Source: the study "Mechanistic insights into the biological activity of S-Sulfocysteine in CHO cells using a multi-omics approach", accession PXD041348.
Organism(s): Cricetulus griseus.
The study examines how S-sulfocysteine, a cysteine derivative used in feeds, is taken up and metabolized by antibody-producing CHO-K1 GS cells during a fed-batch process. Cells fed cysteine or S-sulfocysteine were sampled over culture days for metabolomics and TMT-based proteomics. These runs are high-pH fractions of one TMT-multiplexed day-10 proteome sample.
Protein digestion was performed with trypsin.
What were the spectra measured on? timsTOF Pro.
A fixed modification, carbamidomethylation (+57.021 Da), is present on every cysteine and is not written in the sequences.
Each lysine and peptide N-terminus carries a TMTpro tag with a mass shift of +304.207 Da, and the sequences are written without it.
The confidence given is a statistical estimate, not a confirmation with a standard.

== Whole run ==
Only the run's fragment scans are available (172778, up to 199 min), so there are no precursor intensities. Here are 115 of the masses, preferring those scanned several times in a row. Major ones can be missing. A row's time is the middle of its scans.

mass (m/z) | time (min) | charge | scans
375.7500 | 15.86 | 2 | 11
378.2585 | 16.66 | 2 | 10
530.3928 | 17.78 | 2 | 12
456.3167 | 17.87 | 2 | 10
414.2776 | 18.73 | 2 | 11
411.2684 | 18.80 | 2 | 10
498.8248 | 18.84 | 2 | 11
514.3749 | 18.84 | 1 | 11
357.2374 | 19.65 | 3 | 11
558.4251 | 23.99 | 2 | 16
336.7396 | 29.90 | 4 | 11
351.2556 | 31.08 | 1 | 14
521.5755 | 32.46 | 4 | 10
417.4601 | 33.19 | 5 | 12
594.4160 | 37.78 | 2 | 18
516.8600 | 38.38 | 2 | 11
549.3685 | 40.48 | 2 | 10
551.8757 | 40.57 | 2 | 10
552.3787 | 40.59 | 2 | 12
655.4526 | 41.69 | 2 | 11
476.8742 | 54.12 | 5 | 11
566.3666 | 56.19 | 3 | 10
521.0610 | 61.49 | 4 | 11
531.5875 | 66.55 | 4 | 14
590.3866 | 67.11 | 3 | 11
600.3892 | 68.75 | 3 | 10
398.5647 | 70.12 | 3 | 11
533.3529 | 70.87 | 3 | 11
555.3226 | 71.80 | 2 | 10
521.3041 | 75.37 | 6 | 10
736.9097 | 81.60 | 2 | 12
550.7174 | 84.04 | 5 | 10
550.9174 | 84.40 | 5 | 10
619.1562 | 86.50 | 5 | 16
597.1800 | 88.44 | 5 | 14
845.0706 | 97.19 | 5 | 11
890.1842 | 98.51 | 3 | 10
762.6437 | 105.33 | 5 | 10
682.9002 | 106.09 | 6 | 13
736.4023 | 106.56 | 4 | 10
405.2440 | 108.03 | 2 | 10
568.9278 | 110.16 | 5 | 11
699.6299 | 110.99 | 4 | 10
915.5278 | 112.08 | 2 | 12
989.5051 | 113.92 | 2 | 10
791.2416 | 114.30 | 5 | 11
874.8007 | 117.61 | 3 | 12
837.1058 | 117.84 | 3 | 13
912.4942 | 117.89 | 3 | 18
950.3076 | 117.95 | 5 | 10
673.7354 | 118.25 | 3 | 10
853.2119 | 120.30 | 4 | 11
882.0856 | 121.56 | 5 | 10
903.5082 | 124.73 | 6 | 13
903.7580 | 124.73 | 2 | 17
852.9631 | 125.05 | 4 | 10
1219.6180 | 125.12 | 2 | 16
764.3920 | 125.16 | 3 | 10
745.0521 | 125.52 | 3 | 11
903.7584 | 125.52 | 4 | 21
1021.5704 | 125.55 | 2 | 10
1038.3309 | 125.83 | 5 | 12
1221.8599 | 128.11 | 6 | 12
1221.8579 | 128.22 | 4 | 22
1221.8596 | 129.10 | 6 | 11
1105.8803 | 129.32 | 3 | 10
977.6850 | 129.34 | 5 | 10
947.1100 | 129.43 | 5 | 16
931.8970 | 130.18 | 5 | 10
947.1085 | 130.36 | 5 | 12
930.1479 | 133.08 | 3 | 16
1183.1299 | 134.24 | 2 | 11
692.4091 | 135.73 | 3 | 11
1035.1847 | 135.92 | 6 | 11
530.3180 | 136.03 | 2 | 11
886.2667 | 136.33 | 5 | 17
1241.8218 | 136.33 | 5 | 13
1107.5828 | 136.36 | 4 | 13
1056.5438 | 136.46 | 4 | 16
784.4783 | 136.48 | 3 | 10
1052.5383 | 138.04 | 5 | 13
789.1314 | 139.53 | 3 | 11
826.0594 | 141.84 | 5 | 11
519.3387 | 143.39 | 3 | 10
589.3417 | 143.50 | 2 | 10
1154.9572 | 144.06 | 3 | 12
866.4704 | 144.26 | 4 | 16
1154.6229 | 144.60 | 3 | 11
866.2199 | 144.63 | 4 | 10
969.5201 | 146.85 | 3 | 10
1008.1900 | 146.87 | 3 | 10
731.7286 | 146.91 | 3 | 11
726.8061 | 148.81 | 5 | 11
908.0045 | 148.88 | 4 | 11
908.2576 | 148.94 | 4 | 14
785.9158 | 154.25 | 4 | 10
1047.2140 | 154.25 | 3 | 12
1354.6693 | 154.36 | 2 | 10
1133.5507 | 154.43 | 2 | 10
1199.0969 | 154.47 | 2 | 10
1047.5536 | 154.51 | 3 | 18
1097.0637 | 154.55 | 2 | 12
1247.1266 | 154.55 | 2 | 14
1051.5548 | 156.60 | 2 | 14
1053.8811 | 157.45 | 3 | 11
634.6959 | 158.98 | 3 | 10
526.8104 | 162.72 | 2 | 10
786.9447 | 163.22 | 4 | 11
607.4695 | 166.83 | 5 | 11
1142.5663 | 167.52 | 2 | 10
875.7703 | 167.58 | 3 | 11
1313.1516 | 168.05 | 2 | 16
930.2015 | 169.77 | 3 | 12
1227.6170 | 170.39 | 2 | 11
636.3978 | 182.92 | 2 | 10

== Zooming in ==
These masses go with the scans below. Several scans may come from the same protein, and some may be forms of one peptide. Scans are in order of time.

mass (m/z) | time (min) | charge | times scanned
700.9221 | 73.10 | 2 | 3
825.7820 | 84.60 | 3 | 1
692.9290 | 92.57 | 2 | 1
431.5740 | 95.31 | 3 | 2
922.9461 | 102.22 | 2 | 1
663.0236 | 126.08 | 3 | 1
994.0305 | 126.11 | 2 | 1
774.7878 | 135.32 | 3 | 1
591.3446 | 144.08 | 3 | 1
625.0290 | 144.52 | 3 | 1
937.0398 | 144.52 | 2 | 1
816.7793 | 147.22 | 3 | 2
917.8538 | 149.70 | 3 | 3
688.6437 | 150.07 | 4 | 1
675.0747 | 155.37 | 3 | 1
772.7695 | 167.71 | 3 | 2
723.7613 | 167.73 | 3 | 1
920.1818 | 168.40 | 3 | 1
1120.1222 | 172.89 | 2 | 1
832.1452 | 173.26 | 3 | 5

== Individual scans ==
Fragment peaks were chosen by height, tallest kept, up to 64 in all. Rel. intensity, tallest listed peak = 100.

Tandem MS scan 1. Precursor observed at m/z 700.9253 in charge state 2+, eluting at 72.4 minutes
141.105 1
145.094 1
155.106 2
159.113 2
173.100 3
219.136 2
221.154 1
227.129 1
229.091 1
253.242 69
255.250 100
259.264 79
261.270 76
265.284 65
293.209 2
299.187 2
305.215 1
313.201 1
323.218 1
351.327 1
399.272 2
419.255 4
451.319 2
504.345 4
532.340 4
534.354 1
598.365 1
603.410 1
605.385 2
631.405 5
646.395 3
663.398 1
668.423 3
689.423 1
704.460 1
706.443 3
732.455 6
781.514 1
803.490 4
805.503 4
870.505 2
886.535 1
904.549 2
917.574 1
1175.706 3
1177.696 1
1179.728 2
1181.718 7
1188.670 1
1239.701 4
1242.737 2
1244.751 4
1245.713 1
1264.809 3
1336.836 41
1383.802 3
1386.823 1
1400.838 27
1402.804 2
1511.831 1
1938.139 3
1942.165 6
Possible sequences: {"NIVTAM[Oxidation]K": 0.90}
Protein: Flavin reductase (NADPH) (Blvrb, A0A9J7JXS9)
Labelled peaks:
* 451.32 = y(1)
* 419.26 = b(1)
* 532.34 = b(2)
* 631.41 = b(3)
* 732.46 = b(4)
* 803.49 = b(5)
* 534.35 = y(2)-CH4SO
* 706.44 = y(4)-CH4SO
* 805.50 = y(5)-CH4SO
* 886.54 = b(6)-CH4SO
* 504.35 = a(2)
* 603.41 = a(3)
* 704.46 = a(4)
* 1400.84 = prec
* 305.22 = whole tag

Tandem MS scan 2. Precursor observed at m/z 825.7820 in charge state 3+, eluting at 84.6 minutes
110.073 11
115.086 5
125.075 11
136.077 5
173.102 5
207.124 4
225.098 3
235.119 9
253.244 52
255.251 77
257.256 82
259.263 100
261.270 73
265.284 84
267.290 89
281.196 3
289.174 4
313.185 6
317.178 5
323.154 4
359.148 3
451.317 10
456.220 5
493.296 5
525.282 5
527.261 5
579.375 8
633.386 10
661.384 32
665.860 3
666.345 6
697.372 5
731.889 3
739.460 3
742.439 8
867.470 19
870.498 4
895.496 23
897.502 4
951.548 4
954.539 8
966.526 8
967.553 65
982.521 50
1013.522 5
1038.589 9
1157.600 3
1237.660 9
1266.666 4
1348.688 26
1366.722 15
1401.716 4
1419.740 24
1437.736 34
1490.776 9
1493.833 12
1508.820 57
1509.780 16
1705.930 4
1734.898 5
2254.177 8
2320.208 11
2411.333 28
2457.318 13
Possible sequences: {"STPAPHSPWTAAPQYQK": 0.99}
Protein: N-acetylglucosamine-6-sulfatase (Gns, A0A8C2QDM5)
Labelled peaks:
* 451.32 = y(1)
* 579.38 = y(2)
* 742.44 = y(3)
* 870.50 = y(4)
* 967.55 = y(5)
* 1038.59 = y(6)
* 1493.83 = y(10)
* 493.30 = b(2)
* 661.38 = b(4)
* 895.50 = b(6)
* 982.52 = b(7)
* 1366.72 = b(10)
* 1437.74 = b(11)
* 1348.69 = b(10)-H2O
* 1419.74 = b(11)-H2O
* 1490.78 = b(12)-H2O
* 633.39 = a(4)
* 456.22 = internal PWTA
* 527.26 = internal PWTAA
* 110.07 = imm H
* 136.08 = imm Y

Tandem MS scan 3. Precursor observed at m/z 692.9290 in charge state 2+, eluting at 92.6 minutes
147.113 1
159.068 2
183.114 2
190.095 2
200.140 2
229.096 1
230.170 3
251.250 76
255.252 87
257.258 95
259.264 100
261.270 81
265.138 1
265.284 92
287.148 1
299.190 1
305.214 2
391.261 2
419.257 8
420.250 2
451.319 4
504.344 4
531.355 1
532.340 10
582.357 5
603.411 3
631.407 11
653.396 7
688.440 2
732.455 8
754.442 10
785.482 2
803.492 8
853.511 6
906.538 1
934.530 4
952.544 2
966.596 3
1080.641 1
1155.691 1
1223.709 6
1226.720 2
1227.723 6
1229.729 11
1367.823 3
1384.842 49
Against scan 1, the neutral mass is about 15.99 Da lighter. Shared peaks include scan 1's b(1), b(2), b(3), b(4), b(5) and y(1).
Possible sequences: {"NIVTAMK": 0.90}
Protein: Flavin reductase (NADPH) (Blvrb, A0A9J7JXS9)
Labelled peaks:
* 451.32 = y(1)
* 582.36 = y(2)
* 653.40 = y(3)
* 754.44 = y(4)
* 853.51 = y(5)
* 966.60 = y(6)
* 419.26 = b(1)
* 532.34 = b(2)
* 631.41 = b(3)
* 732.46 = b(4)
* 803.49 = b(5)
* 934.53 = b(6)
* 785.48 = b(5)-H2O
* 391.26 = a(1)
* 504.34 = a(2)
* 603.41 = a(3)
* 906.54 = a(6)
* 1384.84 = prec
* 305.21 = whole tag

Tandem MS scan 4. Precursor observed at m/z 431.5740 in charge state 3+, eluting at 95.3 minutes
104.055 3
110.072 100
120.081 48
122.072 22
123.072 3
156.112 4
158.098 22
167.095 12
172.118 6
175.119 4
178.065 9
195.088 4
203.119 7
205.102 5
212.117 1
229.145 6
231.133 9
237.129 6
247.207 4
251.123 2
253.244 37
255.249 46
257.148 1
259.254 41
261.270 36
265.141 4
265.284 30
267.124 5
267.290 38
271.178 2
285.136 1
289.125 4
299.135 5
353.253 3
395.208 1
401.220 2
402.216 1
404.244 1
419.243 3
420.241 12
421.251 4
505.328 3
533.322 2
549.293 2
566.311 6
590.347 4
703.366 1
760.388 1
Possible sequences: {"DLGHFMLR": 0.75}
Protein: Flavin reductase (NADPH) (Blvrb, A0A9J7JXS9), if the peptide is right
Labelled peaks:
* 175.12 = y(1)
* 419.24 = y(3)
* 566.31 = y(4)
* 703.37 = y(5)
* 760.39 = y(6)
* 420.24 = b(1)
* 533.32 = b(2)
* 590.35 = b(3)
* 271.18 = y(2)-NH3
* 402.22 = y(3)-NH3
* 505.33 = a(2)
* 104.06 = imm M
* 110.07 = imm H
* 120.08 = imm F

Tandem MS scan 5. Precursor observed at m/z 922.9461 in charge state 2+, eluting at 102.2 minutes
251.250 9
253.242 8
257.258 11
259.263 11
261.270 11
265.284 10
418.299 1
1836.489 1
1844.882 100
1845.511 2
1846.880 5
Possible sequences: {"LMMLQSCSGPTCR": 0.60}
Protein: N-acetylglucosamine-6-sulfatase (Gns, A0A8C2QDM5), if the peptide is right
Labelled peaks:
* 418.30 = b(1)
* 1844.88 = prec

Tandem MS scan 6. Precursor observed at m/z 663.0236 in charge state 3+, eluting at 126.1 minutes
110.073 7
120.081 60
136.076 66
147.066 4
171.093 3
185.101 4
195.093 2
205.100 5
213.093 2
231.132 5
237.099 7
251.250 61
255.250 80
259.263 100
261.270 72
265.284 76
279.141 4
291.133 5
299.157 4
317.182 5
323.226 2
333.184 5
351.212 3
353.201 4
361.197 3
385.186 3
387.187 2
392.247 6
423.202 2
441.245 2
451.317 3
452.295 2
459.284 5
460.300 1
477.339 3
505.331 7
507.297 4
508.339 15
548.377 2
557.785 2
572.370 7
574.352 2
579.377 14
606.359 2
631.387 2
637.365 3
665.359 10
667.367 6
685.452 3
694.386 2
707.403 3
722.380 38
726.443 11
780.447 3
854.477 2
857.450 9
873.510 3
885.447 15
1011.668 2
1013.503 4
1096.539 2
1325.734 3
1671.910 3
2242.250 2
Possible sequences: {"SLCGYQTFFAGK": 0.99}
Protein: N-acetylglucosamine-6-sulfatase (Gns, A0A8C2QDM5)
Labelled peaks:
* 451.32 = y(1)
* 508.34 = y(2)
* 579.38 = y(3)
* 726.44 = y(4)
* 873.51 = y(5)
* 392.25 = b(1)
* 505.33 = b(2)
* 665.36 = b(3)
* 722.38 = b(4)
* 885.45 = b(5)
* 1013.50 = b(6)
* 1096.54 = b(7)-H2O
* 477.34 = a(2)
* 637.37 = a(3)
* 694.39 = a(4)
* 857.45 = a(5)
* 423.20 = internal FFAG
* 120.08 = imm F
* 136.08 = imm Y

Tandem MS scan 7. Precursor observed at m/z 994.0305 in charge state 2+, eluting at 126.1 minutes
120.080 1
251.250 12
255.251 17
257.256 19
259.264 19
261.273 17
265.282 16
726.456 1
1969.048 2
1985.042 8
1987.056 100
Possible sequences: {"SLCGYQTFFAGK": 0.60}
Protein: N-acetylglucosamine-6-sulfatase (Gns, A0A8C2QDM5), if the peptide is right
Labelled peaks:
* 726.46 = y(4)
* 1987.06 = prec
* 120.08 = imm F

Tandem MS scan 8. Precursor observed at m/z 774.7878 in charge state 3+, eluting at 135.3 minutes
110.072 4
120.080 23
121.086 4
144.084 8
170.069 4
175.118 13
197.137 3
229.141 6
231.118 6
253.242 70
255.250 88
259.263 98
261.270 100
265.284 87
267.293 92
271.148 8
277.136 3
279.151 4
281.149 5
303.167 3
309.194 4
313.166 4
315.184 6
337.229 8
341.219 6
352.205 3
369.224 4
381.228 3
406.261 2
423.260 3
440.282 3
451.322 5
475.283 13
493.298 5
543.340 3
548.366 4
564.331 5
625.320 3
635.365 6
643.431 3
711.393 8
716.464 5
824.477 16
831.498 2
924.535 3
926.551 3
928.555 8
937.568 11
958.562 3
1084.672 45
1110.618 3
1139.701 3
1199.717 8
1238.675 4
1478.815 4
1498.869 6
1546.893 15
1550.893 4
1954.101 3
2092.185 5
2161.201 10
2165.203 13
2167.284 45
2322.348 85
Possible sequences: {"TSAFLLWDPSKVPPR": 0.99}
Protein: Flavin reductase (NADPH) (Blvrb, A0A9J7JXS9)
Labelled peaks:
* 175.12 = y(1)
* 369.22 = y(3)
* 1084.67 = y(7)
* 1199.72 = y(8)
* 1498.87 = y(10)
* 406.26 = b(1)
* 493.30 = b(2)
* 564.33 = b(3)
* 711.39 = b(4)
* 824.48 = b(5)
* 937.57 = b(6)
* 1238.68 = b(8)
* 1954.10 = b(12)
* 475.28 = b(2)-H2O
* 2322.35 = prec
* 120.08 = imm F

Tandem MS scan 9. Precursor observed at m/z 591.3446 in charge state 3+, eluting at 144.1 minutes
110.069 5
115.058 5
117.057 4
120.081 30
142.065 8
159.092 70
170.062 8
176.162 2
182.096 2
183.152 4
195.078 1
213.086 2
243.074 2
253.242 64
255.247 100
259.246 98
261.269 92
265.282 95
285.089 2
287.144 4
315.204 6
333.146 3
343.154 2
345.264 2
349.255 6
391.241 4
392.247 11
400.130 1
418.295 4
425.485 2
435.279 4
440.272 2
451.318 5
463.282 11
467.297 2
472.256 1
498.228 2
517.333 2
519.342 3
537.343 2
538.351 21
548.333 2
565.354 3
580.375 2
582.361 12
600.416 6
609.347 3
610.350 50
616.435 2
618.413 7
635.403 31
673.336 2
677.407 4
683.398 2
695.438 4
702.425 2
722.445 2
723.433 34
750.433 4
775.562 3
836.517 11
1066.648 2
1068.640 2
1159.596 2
Possible sequences: {"SAFLLWDPSK": 0.99}
Protein: Flavin reductase (NADPH) (Blvrb, A0A9J7JXS9)
Labelled peaks:
* 451.32 = y(1)
* 538.35 = y(2)
* 635.40 = y(3)
* 750.43 = y(4)
* 392.25 = b(1)
* 463.28 = b(2)
* 610.35 = b(3)
* 723.43 = b(4)
* 836.52 = b(5)
* 582.36 = a(3)
* 695.44 = a(4)
* 120.08 = imm F
* 159.09 = imm W

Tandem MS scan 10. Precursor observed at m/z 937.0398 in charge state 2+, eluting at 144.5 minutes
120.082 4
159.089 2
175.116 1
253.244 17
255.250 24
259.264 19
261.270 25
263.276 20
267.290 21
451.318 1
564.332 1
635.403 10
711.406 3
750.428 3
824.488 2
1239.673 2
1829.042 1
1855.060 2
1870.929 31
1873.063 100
Compared with scan 9, the neutral mass is about 101.05 Da heavier. Shared peaks include scan 9's y(1), y(3) and y(4). Shifted by that mass: that scan's b(2) to 564.33 (b(3) here), b(3) to 711.41 (b(4) here), b(4) to 824.49 (b(5) here).
Possible sequences: {"TSAFLLWDPSK": 0.90}
Protein: Flavin reductase (NADPH) (Blvrb, A0A9J7JXS9)
Labelled peaks:
* 451.32 = y(1)
* 635.40 = y(3)
* 750.43 = y(4)
* 564.33 = b(3)
* 711.41 = b(4)
* 824.49 = b(5)
* 1873.06 = prec
* 120.08 = imm F
* 159.09 = imm W

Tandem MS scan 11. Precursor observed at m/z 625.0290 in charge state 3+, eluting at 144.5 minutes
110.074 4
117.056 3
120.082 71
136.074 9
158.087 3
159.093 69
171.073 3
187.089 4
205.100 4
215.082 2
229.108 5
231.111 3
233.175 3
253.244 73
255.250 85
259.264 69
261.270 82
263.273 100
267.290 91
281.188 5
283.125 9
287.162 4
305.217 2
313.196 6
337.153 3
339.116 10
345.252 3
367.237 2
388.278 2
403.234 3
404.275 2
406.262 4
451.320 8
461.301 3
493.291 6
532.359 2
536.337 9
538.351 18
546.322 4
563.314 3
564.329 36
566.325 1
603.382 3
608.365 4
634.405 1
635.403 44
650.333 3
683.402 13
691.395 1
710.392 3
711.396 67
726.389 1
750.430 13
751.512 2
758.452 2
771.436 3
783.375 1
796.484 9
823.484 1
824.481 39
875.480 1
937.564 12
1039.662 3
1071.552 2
Same neutral mass as scan 10, at another charge and at about the same time. Shared peaks include that scan's b(3), b(4), b(5), y(1), y(3) and y(4).
Possible sequences: {"TSAFLLWDPSK": 0.99}
Protein: Flavin reductase (NADPH) (Blvrb, A0A9J7JXS9)
Labelled peaks:
* 451.32 = y(1)
* 538.35 = y(2)
* 635.40 = y(3)
* 750.43 = y(4)
* 406.26 = b(1)
* 493.29 = b(2)
* 564.33 = b(3)
* 711.40 = b(4)
* 824.48 = b(5)
* 937.56 = b(6)
* 546.32 = b(3)-H2O
* 536.34 = a(3)
* 683.40 = a(4)
* 796.48 = a(5)
* 120.08 = imm F
* 159.09 = imm W

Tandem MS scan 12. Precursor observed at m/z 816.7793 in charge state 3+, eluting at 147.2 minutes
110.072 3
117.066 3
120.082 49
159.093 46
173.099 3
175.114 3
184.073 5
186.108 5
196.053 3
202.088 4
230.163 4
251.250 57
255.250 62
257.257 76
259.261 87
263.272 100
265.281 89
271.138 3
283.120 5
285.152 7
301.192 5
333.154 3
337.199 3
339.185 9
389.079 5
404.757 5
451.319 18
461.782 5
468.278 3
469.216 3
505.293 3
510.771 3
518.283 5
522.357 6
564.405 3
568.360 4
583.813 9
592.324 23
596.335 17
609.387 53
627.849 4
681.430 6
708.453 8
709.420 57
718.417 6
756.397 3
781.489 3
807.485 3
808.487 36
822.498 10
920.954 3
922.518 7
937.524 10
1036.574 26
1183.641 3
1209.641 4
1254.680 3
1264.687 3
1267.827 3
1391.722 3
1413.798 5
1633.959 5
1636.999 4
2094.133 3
Possible sequences: {"YGALVNNFAAWDNVSAK": 0.99}
Protein: 5-cytosine rRNA methyltransferase NSUN4 (Nsun4, G3GYM9)
Labelled peaks:
* 451.32 = y(1)
* 522.36 = y(2)
* 609.39 = y(3)
* 708.45 = y(4)
* 822.50 = y(5)
* 937.52 = y(6)
* 468.28 = b(1)
* 596.34 = b(3)
* 709.42 = b(4)
* 808.49 = b(5)
* 1036.57 = b(7)
* 1183.64 = b(8)
* 1254.68 = b(9)
* 333.15 = internal NFA
* 120.08 = imm F
* 159.09 = imm W

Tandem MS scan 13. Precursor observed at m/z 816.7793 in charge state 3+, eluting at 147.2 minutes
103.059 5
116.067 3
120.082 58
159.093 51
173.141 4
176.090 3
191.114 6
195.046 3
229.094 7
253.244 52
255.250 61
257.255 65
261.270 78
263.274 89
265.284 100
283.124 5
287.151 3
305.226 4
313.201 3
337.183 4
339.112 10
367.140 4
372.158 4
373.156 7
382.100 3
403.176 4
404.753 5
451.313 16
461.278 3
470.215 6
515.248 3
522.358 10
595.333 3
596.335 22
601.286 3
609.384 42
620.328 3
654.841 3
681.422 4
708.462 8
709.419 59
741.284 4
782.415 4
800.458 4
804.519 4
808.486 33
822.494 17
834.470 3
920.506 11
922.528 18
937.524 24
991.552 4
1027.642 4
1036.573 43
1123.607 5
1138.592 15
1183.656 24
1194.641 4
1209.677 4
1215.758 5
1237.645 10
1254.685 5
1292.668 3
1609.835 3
The same precursor as scan 12 and at about the same time. Recurring here: that scan's b(8), b(9), y(1), y(2), y(3), y(4), y(5) and y(6).
Possible sequences: {"YGALVNNFAAWDNVSAK": 0.99}
Protein: 5-cytosine rRNA methyltransferase NSUN4 (Nsun4, G3GYM9)
Labelled peaks:
* 451.31 = y(1)
* 522.36 = y(2)
* 609.38 = y(3)
* 708.46 = y(4)
* 822.49 = y(5)
* 937.52 = y(6)
* 1123.61 = y(7)
* 1194.64 = y(8)
* 596.34 = b(3)
* 709.42 = b(4)
* 808.49 = b(5)
* 922.53 = b(6)
* 1036.57 = b(7)
* 1183.66 = b(8)
* 1254.69 = b(9)
* 920.51 = y(6)-NH3
* 1237.65 = b(9)-NH3
* 681.42 = a(4)
* 229.09 = internal NN
* 120.08 = imm F
* 159.09 = imm W

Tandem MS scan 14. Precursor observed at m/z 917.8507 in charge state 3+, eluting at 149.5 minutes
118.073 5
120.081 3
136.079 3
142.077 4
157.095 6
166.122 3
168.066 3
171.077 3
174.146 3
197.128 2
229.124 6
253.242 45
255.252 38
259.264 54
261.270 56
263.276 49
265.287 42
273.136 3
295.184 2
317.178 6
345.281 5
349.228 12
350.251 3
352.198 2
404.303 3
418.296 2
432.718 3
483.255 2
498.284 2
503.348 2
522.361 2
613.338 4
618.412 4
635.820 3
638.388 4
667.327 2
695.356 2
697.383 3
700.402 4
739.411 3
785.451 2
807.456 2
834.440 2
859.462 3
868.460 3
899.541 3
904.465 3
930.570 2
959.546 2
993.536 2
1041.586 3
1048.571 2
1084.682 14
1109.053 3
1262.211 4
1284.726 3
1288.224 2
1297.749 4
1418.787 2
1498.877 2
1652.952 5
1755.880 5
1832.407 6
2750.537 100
Compared with scan 8, the neutral mass is about 429.19 Da heavier. The peaks in common include that scan's y(7) and y(10). Moved by the same mass: scan 8's b(3) to 993.54 (b(7) here).
Possible sequences: {"VVACTSAFLLWDPSKVPPR": 0.60}
Protein: Flavin reductase (NADPH) (Blvrb, A0A9J7JXS9), if the peptide is right
Labelled peaks:
* 1084.68 = y(7)
* 1498.88 = y(10)
* 503.35 = b(2)
* 993.54 = b(7)
* 352.20 = y(3)-NH3
* 120.08 = imm F

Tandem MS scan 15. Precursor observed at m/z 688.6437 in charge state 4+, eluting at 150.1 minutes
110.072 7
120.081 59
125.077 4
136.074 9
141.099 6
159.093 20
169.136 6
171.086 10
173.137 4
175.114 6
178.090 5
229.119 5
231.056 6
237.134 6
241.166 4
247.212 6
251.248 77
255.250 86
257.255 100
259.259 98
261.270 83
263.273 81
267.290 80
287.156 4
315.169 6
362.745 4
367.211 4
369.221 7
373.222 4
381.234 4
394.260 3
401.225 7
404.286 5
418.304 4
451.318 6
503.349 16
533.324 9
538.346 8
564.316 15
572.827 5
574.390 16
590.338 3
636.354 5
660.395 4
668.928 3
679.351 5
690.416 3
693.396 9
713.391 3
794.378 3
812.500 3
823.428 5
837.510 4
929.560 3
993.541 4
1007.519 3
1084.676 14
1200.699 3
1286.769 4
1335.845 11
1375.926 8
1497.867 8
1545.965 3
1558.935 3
Compared with scan 8, this peptide measures about 429.20 Da heavier. The peaks in common include that scan's y(3) and y(7). Shifted by that mass: that scan's b(3) to 993.54 (b(7) here).
Possible sequences: {"VVACTSAFLLWDPSKVPPR": 0.90}
Protein: Flavin reductase (NADPH) (Blvrb, A0A9J7JXS9)
Labelled peaks:
* 369.22 = y(3)
* 1084.68 = y(7)
* 693.40 = y(9)++
* 404.29 = b(1)
* 503.35 = b(2)
* 574.39 = b(3)
* 993.54 = b(7)
* 120.08 = imm F
* 159.09 = imm W

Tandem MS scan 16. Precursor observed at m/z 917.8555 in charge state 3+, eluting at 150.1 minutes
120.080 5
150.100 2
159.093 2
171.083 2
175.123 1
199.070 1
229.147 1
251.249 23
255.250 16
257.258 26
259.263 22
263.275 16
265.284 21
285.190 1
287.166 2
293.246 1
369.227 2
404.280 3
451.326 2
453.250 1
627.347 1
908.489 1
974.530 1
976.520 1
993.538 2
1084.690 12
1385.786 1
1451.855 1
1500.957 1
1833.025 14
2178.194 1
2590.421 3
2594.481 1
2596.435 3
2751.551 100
Same neutral mass as scan 15, at another charge and at about the same time. Recurring here: that scan's b(1), b(7), y(3) and y(7).
Possible sequences: {"VVACTSAFLLWDPSKVPPR": 0.90}
Protein: Flavin reductase (NADPH) (Blvrb, A0A9J7JXS9)
Labelled peaks:
* 369.23 = y(3)
* 1084.69 = y(7)
* 1385.79 = y(9)
* 2178.19 = y(16)
* 404.28 = b(1)
* 993.54 = b(7)
* 2751.55 = prec
* 120.08 = imm F
* 159.09 = imm W

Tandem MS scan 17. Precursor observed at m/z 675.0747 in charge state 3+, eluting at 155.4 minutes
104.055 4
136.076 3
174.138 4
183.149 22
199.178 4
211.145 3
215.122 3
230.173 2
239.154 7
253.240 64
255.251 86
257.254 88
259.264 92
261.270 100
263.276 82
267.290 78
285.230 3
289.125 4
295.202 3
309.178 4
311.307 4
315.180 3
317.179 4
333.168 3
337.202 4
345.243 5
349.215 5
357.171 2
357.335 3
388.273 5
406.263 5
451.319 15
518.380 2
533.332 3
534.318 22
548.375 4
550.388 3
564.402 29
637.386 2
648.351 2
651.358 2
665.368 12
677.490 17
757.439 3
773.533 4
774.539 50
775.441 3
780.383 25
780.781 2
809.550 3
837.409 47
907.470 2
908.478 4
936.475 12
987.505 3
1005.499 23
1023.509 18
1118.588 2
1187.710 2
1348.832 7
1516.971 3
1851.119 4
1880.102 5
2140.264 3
Possible sequences: {"TQMDGVSLLPILK": 0.99}
Protein: N-acetylglucosamine-6-sulfatase (Gns, A0A8C2QDM5)
Labelled peaks:
* 451.32 = y(1)
* 564.40 = y(2)
* 677.49 = y(3)
* 774.54 = y(4)
* 406.26 = b(1)
* 534.32 = b(2)
* 780.38 = b(4)
* 837.41 = b(5)
* 936.48 = b(6)
* 1023.51 = b(7)
* 1005.50 = b(7)-H2O
* 1118.59 = b(8)-H2O
* 908.48 = a(6)
* 104.06 = imm M

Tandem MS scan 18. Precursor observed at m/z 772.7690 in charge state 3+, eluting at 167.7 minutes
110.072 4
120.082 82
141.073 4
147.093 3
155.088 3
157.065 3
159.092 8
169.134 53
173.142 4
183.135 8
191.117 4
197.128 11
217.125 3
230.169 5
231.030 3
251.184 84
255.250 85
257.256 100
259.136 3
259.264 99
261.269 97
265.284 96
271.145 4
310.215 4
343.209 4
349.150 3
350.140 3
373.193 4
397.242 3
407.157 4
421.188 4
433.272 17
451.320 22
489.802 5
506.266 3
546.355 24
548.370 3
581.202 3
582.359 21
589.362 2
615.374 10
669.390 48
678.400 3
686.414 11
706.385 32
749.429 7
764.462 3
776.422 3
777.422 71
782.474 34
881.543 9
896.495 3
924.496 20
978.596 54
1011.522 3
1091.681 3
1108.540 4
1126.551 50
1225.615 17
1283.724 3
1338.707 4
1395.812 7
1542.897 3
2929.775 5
Possible sequences: {"QICAFSDVLPVLSMK": 0.99}
Protein: Protein AAR2 homolog (Aar2, G3GXV6)
Labelled peaks:
* 451.32 = y(1)
* 582.36 = y(2)
* 669.39 = y(3)
* 782.47 = y(4)
* 881.54 = y(5)
* 978.60 = y(6)
* 489.80 = y(6)++
* 1091.68 = y(7)
* 433.27 = b(1)
* 546.36 = b(2)
* 706.39 = b(3)
* 777.42 = b(4)
* 924.50 = b(5)
* 1011.52 = b(6)
* 1126.55 = b(7)
* 1225.62 = b(8)
* 1338.71 = b(9)
* 764.46 = y(4)-H2O
* 1108.54 = b(7)-H2O
* 749.43 = a(4)
* 896.50 = a(5)
* 169.13 = internal PV-CO
* 197.13 = internal PV
* 397.24 = internal PVLS
* 120.08 = imm F

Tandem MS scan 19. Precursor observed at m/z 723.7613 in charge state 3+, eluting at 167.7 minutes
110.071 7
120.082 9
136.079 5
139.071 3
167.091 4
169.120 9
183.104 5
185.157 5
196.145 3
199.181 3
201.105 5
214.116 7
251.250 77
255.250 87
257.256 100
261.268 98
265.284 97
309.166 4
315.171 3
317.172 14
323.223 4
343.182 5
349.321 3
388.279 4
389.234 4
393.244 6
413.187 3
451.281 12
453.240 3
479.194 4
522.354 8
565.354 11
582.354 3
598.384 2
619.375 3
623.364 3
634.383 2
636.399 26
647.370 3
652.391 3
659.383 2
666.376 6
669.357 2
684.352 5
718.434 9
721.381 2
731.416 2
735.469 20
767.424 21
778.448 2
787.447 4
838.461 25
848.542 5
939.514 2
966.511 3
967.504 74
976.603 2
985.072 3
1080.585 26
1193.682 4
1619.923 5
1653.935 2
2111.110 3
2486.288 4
Possible sequences: {"FLSDAEIIQLVNAK": 0.99}
Protein: 3-hydroxy-3-methylglutaryl-coenzyme A reductase (HMGCR, P00347)
Labelled peaks:
* 522.35 = y(2)
* 636.40 = y(3)
* 735.47 = y(4)
* 848.54 = y(5)
* 976.60 = y(6)
* 652.39 = b(3)
* 767.42 = b(4)
* 838.46 = b(5)
* 967.50 = b(6)
* 1080.59 = b(7)
* 1193.68 = b(8)
* 619.38 = y(3)-NH3
* 718.43 = y(4)-NH3
* 634.38 = b(3)-H2O
* 939.51 = a(6)
* 120.08 = imm F

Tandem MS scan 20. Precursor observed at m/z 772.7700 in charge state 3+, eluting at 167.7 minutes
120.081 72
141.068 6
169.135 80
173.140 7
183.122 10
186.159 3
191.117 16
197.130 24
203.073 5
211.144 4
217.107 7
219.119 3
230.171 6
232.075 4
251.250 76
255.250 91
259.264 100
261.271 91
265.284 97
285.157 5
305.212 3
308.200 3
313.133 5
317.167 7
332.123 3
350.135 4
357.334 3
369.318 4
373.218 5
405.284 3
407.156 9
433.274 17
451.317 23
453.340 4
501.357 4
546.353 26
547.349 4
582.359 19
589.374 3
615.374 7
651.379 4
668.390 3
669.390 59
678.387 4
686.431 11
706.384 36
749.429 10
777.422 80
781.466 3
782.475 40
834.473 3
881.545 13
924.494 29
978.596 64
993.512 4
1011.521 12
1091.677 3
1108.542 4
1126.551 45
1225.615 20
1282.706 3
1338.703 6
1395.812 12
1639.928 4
Same precursor as scan 18 and at about the same time. The peaks in common include scan 18's b(9), y(1), y(2), y(3), y(4), y(5), y(6) and y(7).
Possible sequences: {"QICAFSDVLPVLSMK": 0.99}
Protein: Protein AAR2 homolog (Aar2, G3GXV6)
Labelled peaks:
* 451.32 = y(1)
* 582.36 = y(2)
* 669.39 = y(3)
* 782.48 = y(4)
* 881.55 = y(5)
* 978.60 = y(6)
* 1091.68 = y(7)
* 433.27 = b(1)
* 546.35 = b(2)
* 706.38 = b(3)
* 777.42 = b(4)
* 924.49 = b(5)
* 1011.52 = b(6)
* 1126.55 = b(7)
* 1225.62 = b(8)
* 1338.70 = b(9)
* 651.38 = y(3)-H2O
* 993.51 = b(6)-H2O
* 1108.54 = b(7)-H2O
* 678.39 = a(3)
* 749.43 = a(4)
* 169.14 = internal PV-CO
* 197.13 = internal PV
* 211.14 = internal LP
* 232.08 = internal CA
* 332.12 = internal FSD-H2O
* 350.14 = internal FSD
* 120.08 = imm F
* 305.21 = whole tag

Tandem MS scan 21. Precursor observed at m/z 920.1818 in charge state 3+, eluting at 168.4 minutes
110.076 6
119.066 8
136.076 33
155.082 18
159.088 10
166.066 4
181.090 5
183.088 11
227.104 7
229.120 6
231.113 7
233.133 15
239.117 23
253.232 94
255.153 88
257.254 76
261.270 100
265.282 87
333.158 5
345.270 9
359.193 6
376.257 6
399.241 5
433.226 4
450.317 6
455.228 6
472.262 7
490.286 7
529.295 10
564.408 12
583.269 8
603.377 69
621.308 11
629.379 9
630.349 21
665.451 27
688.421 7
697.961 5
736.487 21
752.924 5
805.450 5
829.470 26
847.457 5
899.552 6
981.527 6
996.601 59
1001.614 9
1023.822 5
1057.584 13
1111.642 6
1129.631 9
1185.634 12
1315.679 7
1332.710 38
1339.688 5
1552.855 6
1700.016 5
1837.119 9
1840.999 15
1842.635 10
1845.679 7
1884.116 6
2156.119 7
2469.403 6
Possible sequences: {"ANLPELDQFLGPYPYATLK": 0.99}
Protein: Protein AAR2 homolog (Aar2, G3GXV6)
Labelled peaks:
* 564.41 = y(2)
* 665.45 = y(3)
* 736.49 = y(4)
* 899.55 = y(5)
* 996.60 = y(6)
* 376.26 = b(1)
* 490.29 = b(2)
* 603.38 = b(3)
* 829.47 = b(5)
* 1057.58 = b(7)
* 1185.63 = b(8)
* 1332.71 = b(9)
* 1315.68 = b(9)-NH3
* 583.27 = internal PELDQ
* 136.08 = imm Y

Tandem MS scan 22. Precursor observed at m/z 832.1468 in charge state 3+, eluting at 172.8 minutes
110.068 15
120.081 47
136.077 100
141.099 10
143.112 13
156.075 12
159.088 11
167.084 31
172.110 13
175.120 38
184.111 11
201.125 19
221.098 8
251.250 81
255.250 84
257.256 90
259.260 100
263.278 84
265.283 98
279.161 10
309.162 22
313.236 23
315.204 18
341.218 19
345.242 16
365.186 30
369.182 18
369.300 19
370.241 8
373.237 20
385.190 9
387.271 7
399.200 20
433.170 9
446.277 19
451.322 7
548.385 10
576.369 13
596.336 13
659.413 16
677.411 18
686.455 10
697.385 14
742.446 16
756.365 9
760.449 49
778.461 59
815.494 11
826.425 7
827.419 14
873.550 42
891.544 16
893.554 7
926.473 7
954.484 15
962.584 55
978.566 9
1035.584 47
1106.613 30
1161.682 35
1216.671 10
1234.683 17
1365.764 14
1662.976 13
Possible sequences: {"TGLTTLAQAVQAGYEVTVLVR": 0.99}
Protein: Flavin reductase (NADPH) (Blvrb, A0A9J7JXS9)
Labelled peaks:
* 175.12 = y(1)
* 387.27 = y(3)
* 686.46 = y(6)
* 815.49 = y(7)
* 978.57 = y(8)
* 1035.58 = y(9)
* 1106.61 = y(10)
* 1234.68 = y(11)
* 576.37 = b(3)
* 677.41 = b(4)
* 778.46 = b(5)
* 891.54 = b(6)
* 962.58 = b(7)
* 1161.68 = b(9)
* 370.24 = y(3)-NH3
* 1216.67 = y(11)-H2O
* 659.41 = b(4)-H2O
* 760.45 = b(5)-H2O
* 873.55 = b(6)-H2O
* 136.08 = imm Y

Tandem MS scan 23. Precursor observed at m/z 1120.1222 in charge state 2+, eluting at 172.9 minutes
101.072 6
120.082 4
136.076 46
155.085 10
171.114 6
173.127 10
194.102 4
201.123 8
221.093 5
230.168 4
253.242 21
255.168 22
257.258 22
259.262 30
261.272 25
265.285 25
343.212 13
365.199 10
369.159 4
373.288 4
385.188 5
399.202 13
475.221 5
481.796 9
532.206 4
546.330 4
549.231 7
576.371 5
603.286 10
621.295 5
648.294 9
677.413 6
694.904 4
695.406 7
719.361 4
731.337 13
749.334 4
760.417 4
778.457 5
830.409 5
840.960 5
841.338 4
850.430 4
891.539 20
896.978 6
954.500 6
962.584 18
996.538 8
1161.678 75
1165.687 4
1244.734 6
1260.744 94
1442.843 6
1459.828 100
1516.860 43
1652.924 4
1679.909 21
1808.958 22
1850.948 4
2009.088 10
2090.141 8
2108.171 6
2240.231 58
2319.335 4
Compared with scan 22, this peptide measures about 255.19 Da lighter. Shared peaks include scan 22's b(3), b(4), b(5), b(6), b(7) and b(9).
Possible sequences: {"TGLTTLAQAVQAGYEVTVL": 0.99}
Protein: Flavin reductase (NADPH) (Blvrb, A0A9J7JXS9)
Labelled peaks:
* 576.37 = b(3)
* 677.41 = b(4)
* 778.46 = b(5)
* 891.54 = b(6)
* 962.58 = b(7)
* 1161.68 = b(9)
* 1260.74 = b(10)
* 1459.83 = b(12)
* 1516.86 = b(13)
* 1679.91 = b(14)
* 1808.96 = b(15)
* 2009.09 = b(17)
* 2108.17 = b(18)
* 1442.84 = b(12)-NH3
* 2090.14 = b(18)-H2O
* 171.11 = internal GL
* 173.13 = internal VT-CO
* 201.12 = internal VT
* 221.09 = internal GY
* 101.07 = imm Q
* 136.08 = imm Y

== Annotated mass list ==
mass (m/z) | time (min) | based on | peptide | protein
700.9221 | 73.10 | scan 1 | NIVTAM[Oxidation]K | Blvrb
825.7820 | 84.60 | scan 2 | STPAPHSPWTAAPQYQK | Gns
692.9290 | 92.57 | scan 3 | NIVTAMK | Blvrb
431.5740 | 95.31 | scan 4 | DLGHFMLR (uncertain) | Blvrb, if the peptide is right
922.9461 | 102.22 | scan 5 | LMMLQSCSGPTCR (uncertain) | Gns, if the peptide is right
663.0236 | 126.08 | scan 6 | SLCGYQTFFAGK | Gns
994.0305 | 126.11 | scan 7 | SLCGYQTFFAGK (uncertain) | Gns, if the peptide is right
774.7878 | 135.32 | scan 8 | TSAFLLWDPSKVPPR | Blvrb
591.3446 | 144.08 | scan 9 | SAFLLWDPSK | Blvrb
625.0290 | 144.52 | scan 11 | TSAFLLWDPSK | Blvrb
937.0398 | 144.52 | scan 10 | TSAFLLWDPSK | Blvrb
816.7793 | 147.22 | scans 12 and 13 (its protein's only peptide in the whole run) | YGALVNNFAAWDNVSAK | Nsun4 (rests on one peptide)
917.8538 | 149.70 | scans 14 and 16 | VVACTSAFLLWDPSKVPPR | Blvrb
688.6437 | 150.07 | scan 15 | VVACTSAFLLWDPSKVPPR | Blvrb
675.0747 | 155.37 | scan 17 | TQMDGVSLLPILK | Gns
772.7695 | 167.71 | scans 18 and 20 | QICAFSDVLPVLSMK | Aar2
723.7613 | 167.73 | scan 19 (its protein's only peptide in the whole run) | FLSDAEIIQLVNAK | HMGCR (rests on one peptide)
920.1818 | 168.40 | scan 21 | ANLPELDQFLGPYPYATLK | Aar2
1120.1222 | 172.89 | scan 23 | TGLTTLAQAVQAGYEVTVL | Blvrb
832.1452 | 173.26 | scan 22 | TGLTTLAQAVQAGYEVTVLVR | Blvrb

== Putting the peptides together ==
- Scans 1, 3, 8, 9, 10, 11, 15, 16, 22 and 23: 7 peptides of Flavin reductase (NADPH) (Blvrb, A0A9J7JXS9). These scans cover residues 15-35, 93-99 and 106-124 of its 206 residues. Scans 4 and 14 may belong here too.
- Scans 2, 6 and 17: 3 peptides of N-acetylglucosamine-6-sulfatase (Gns, A0A8C2QDM5). These scans cover residues 127-138, 219-235 and 378-390 of its 541 residues. Scans 5 and 7 may belong here too.
- Scans 18, 20 and 21: 2 peptides of Protein AAR2 homolog (Aar2, G3GXV6). These scans cover residues 113-131 and 154-168 of its 384 residues.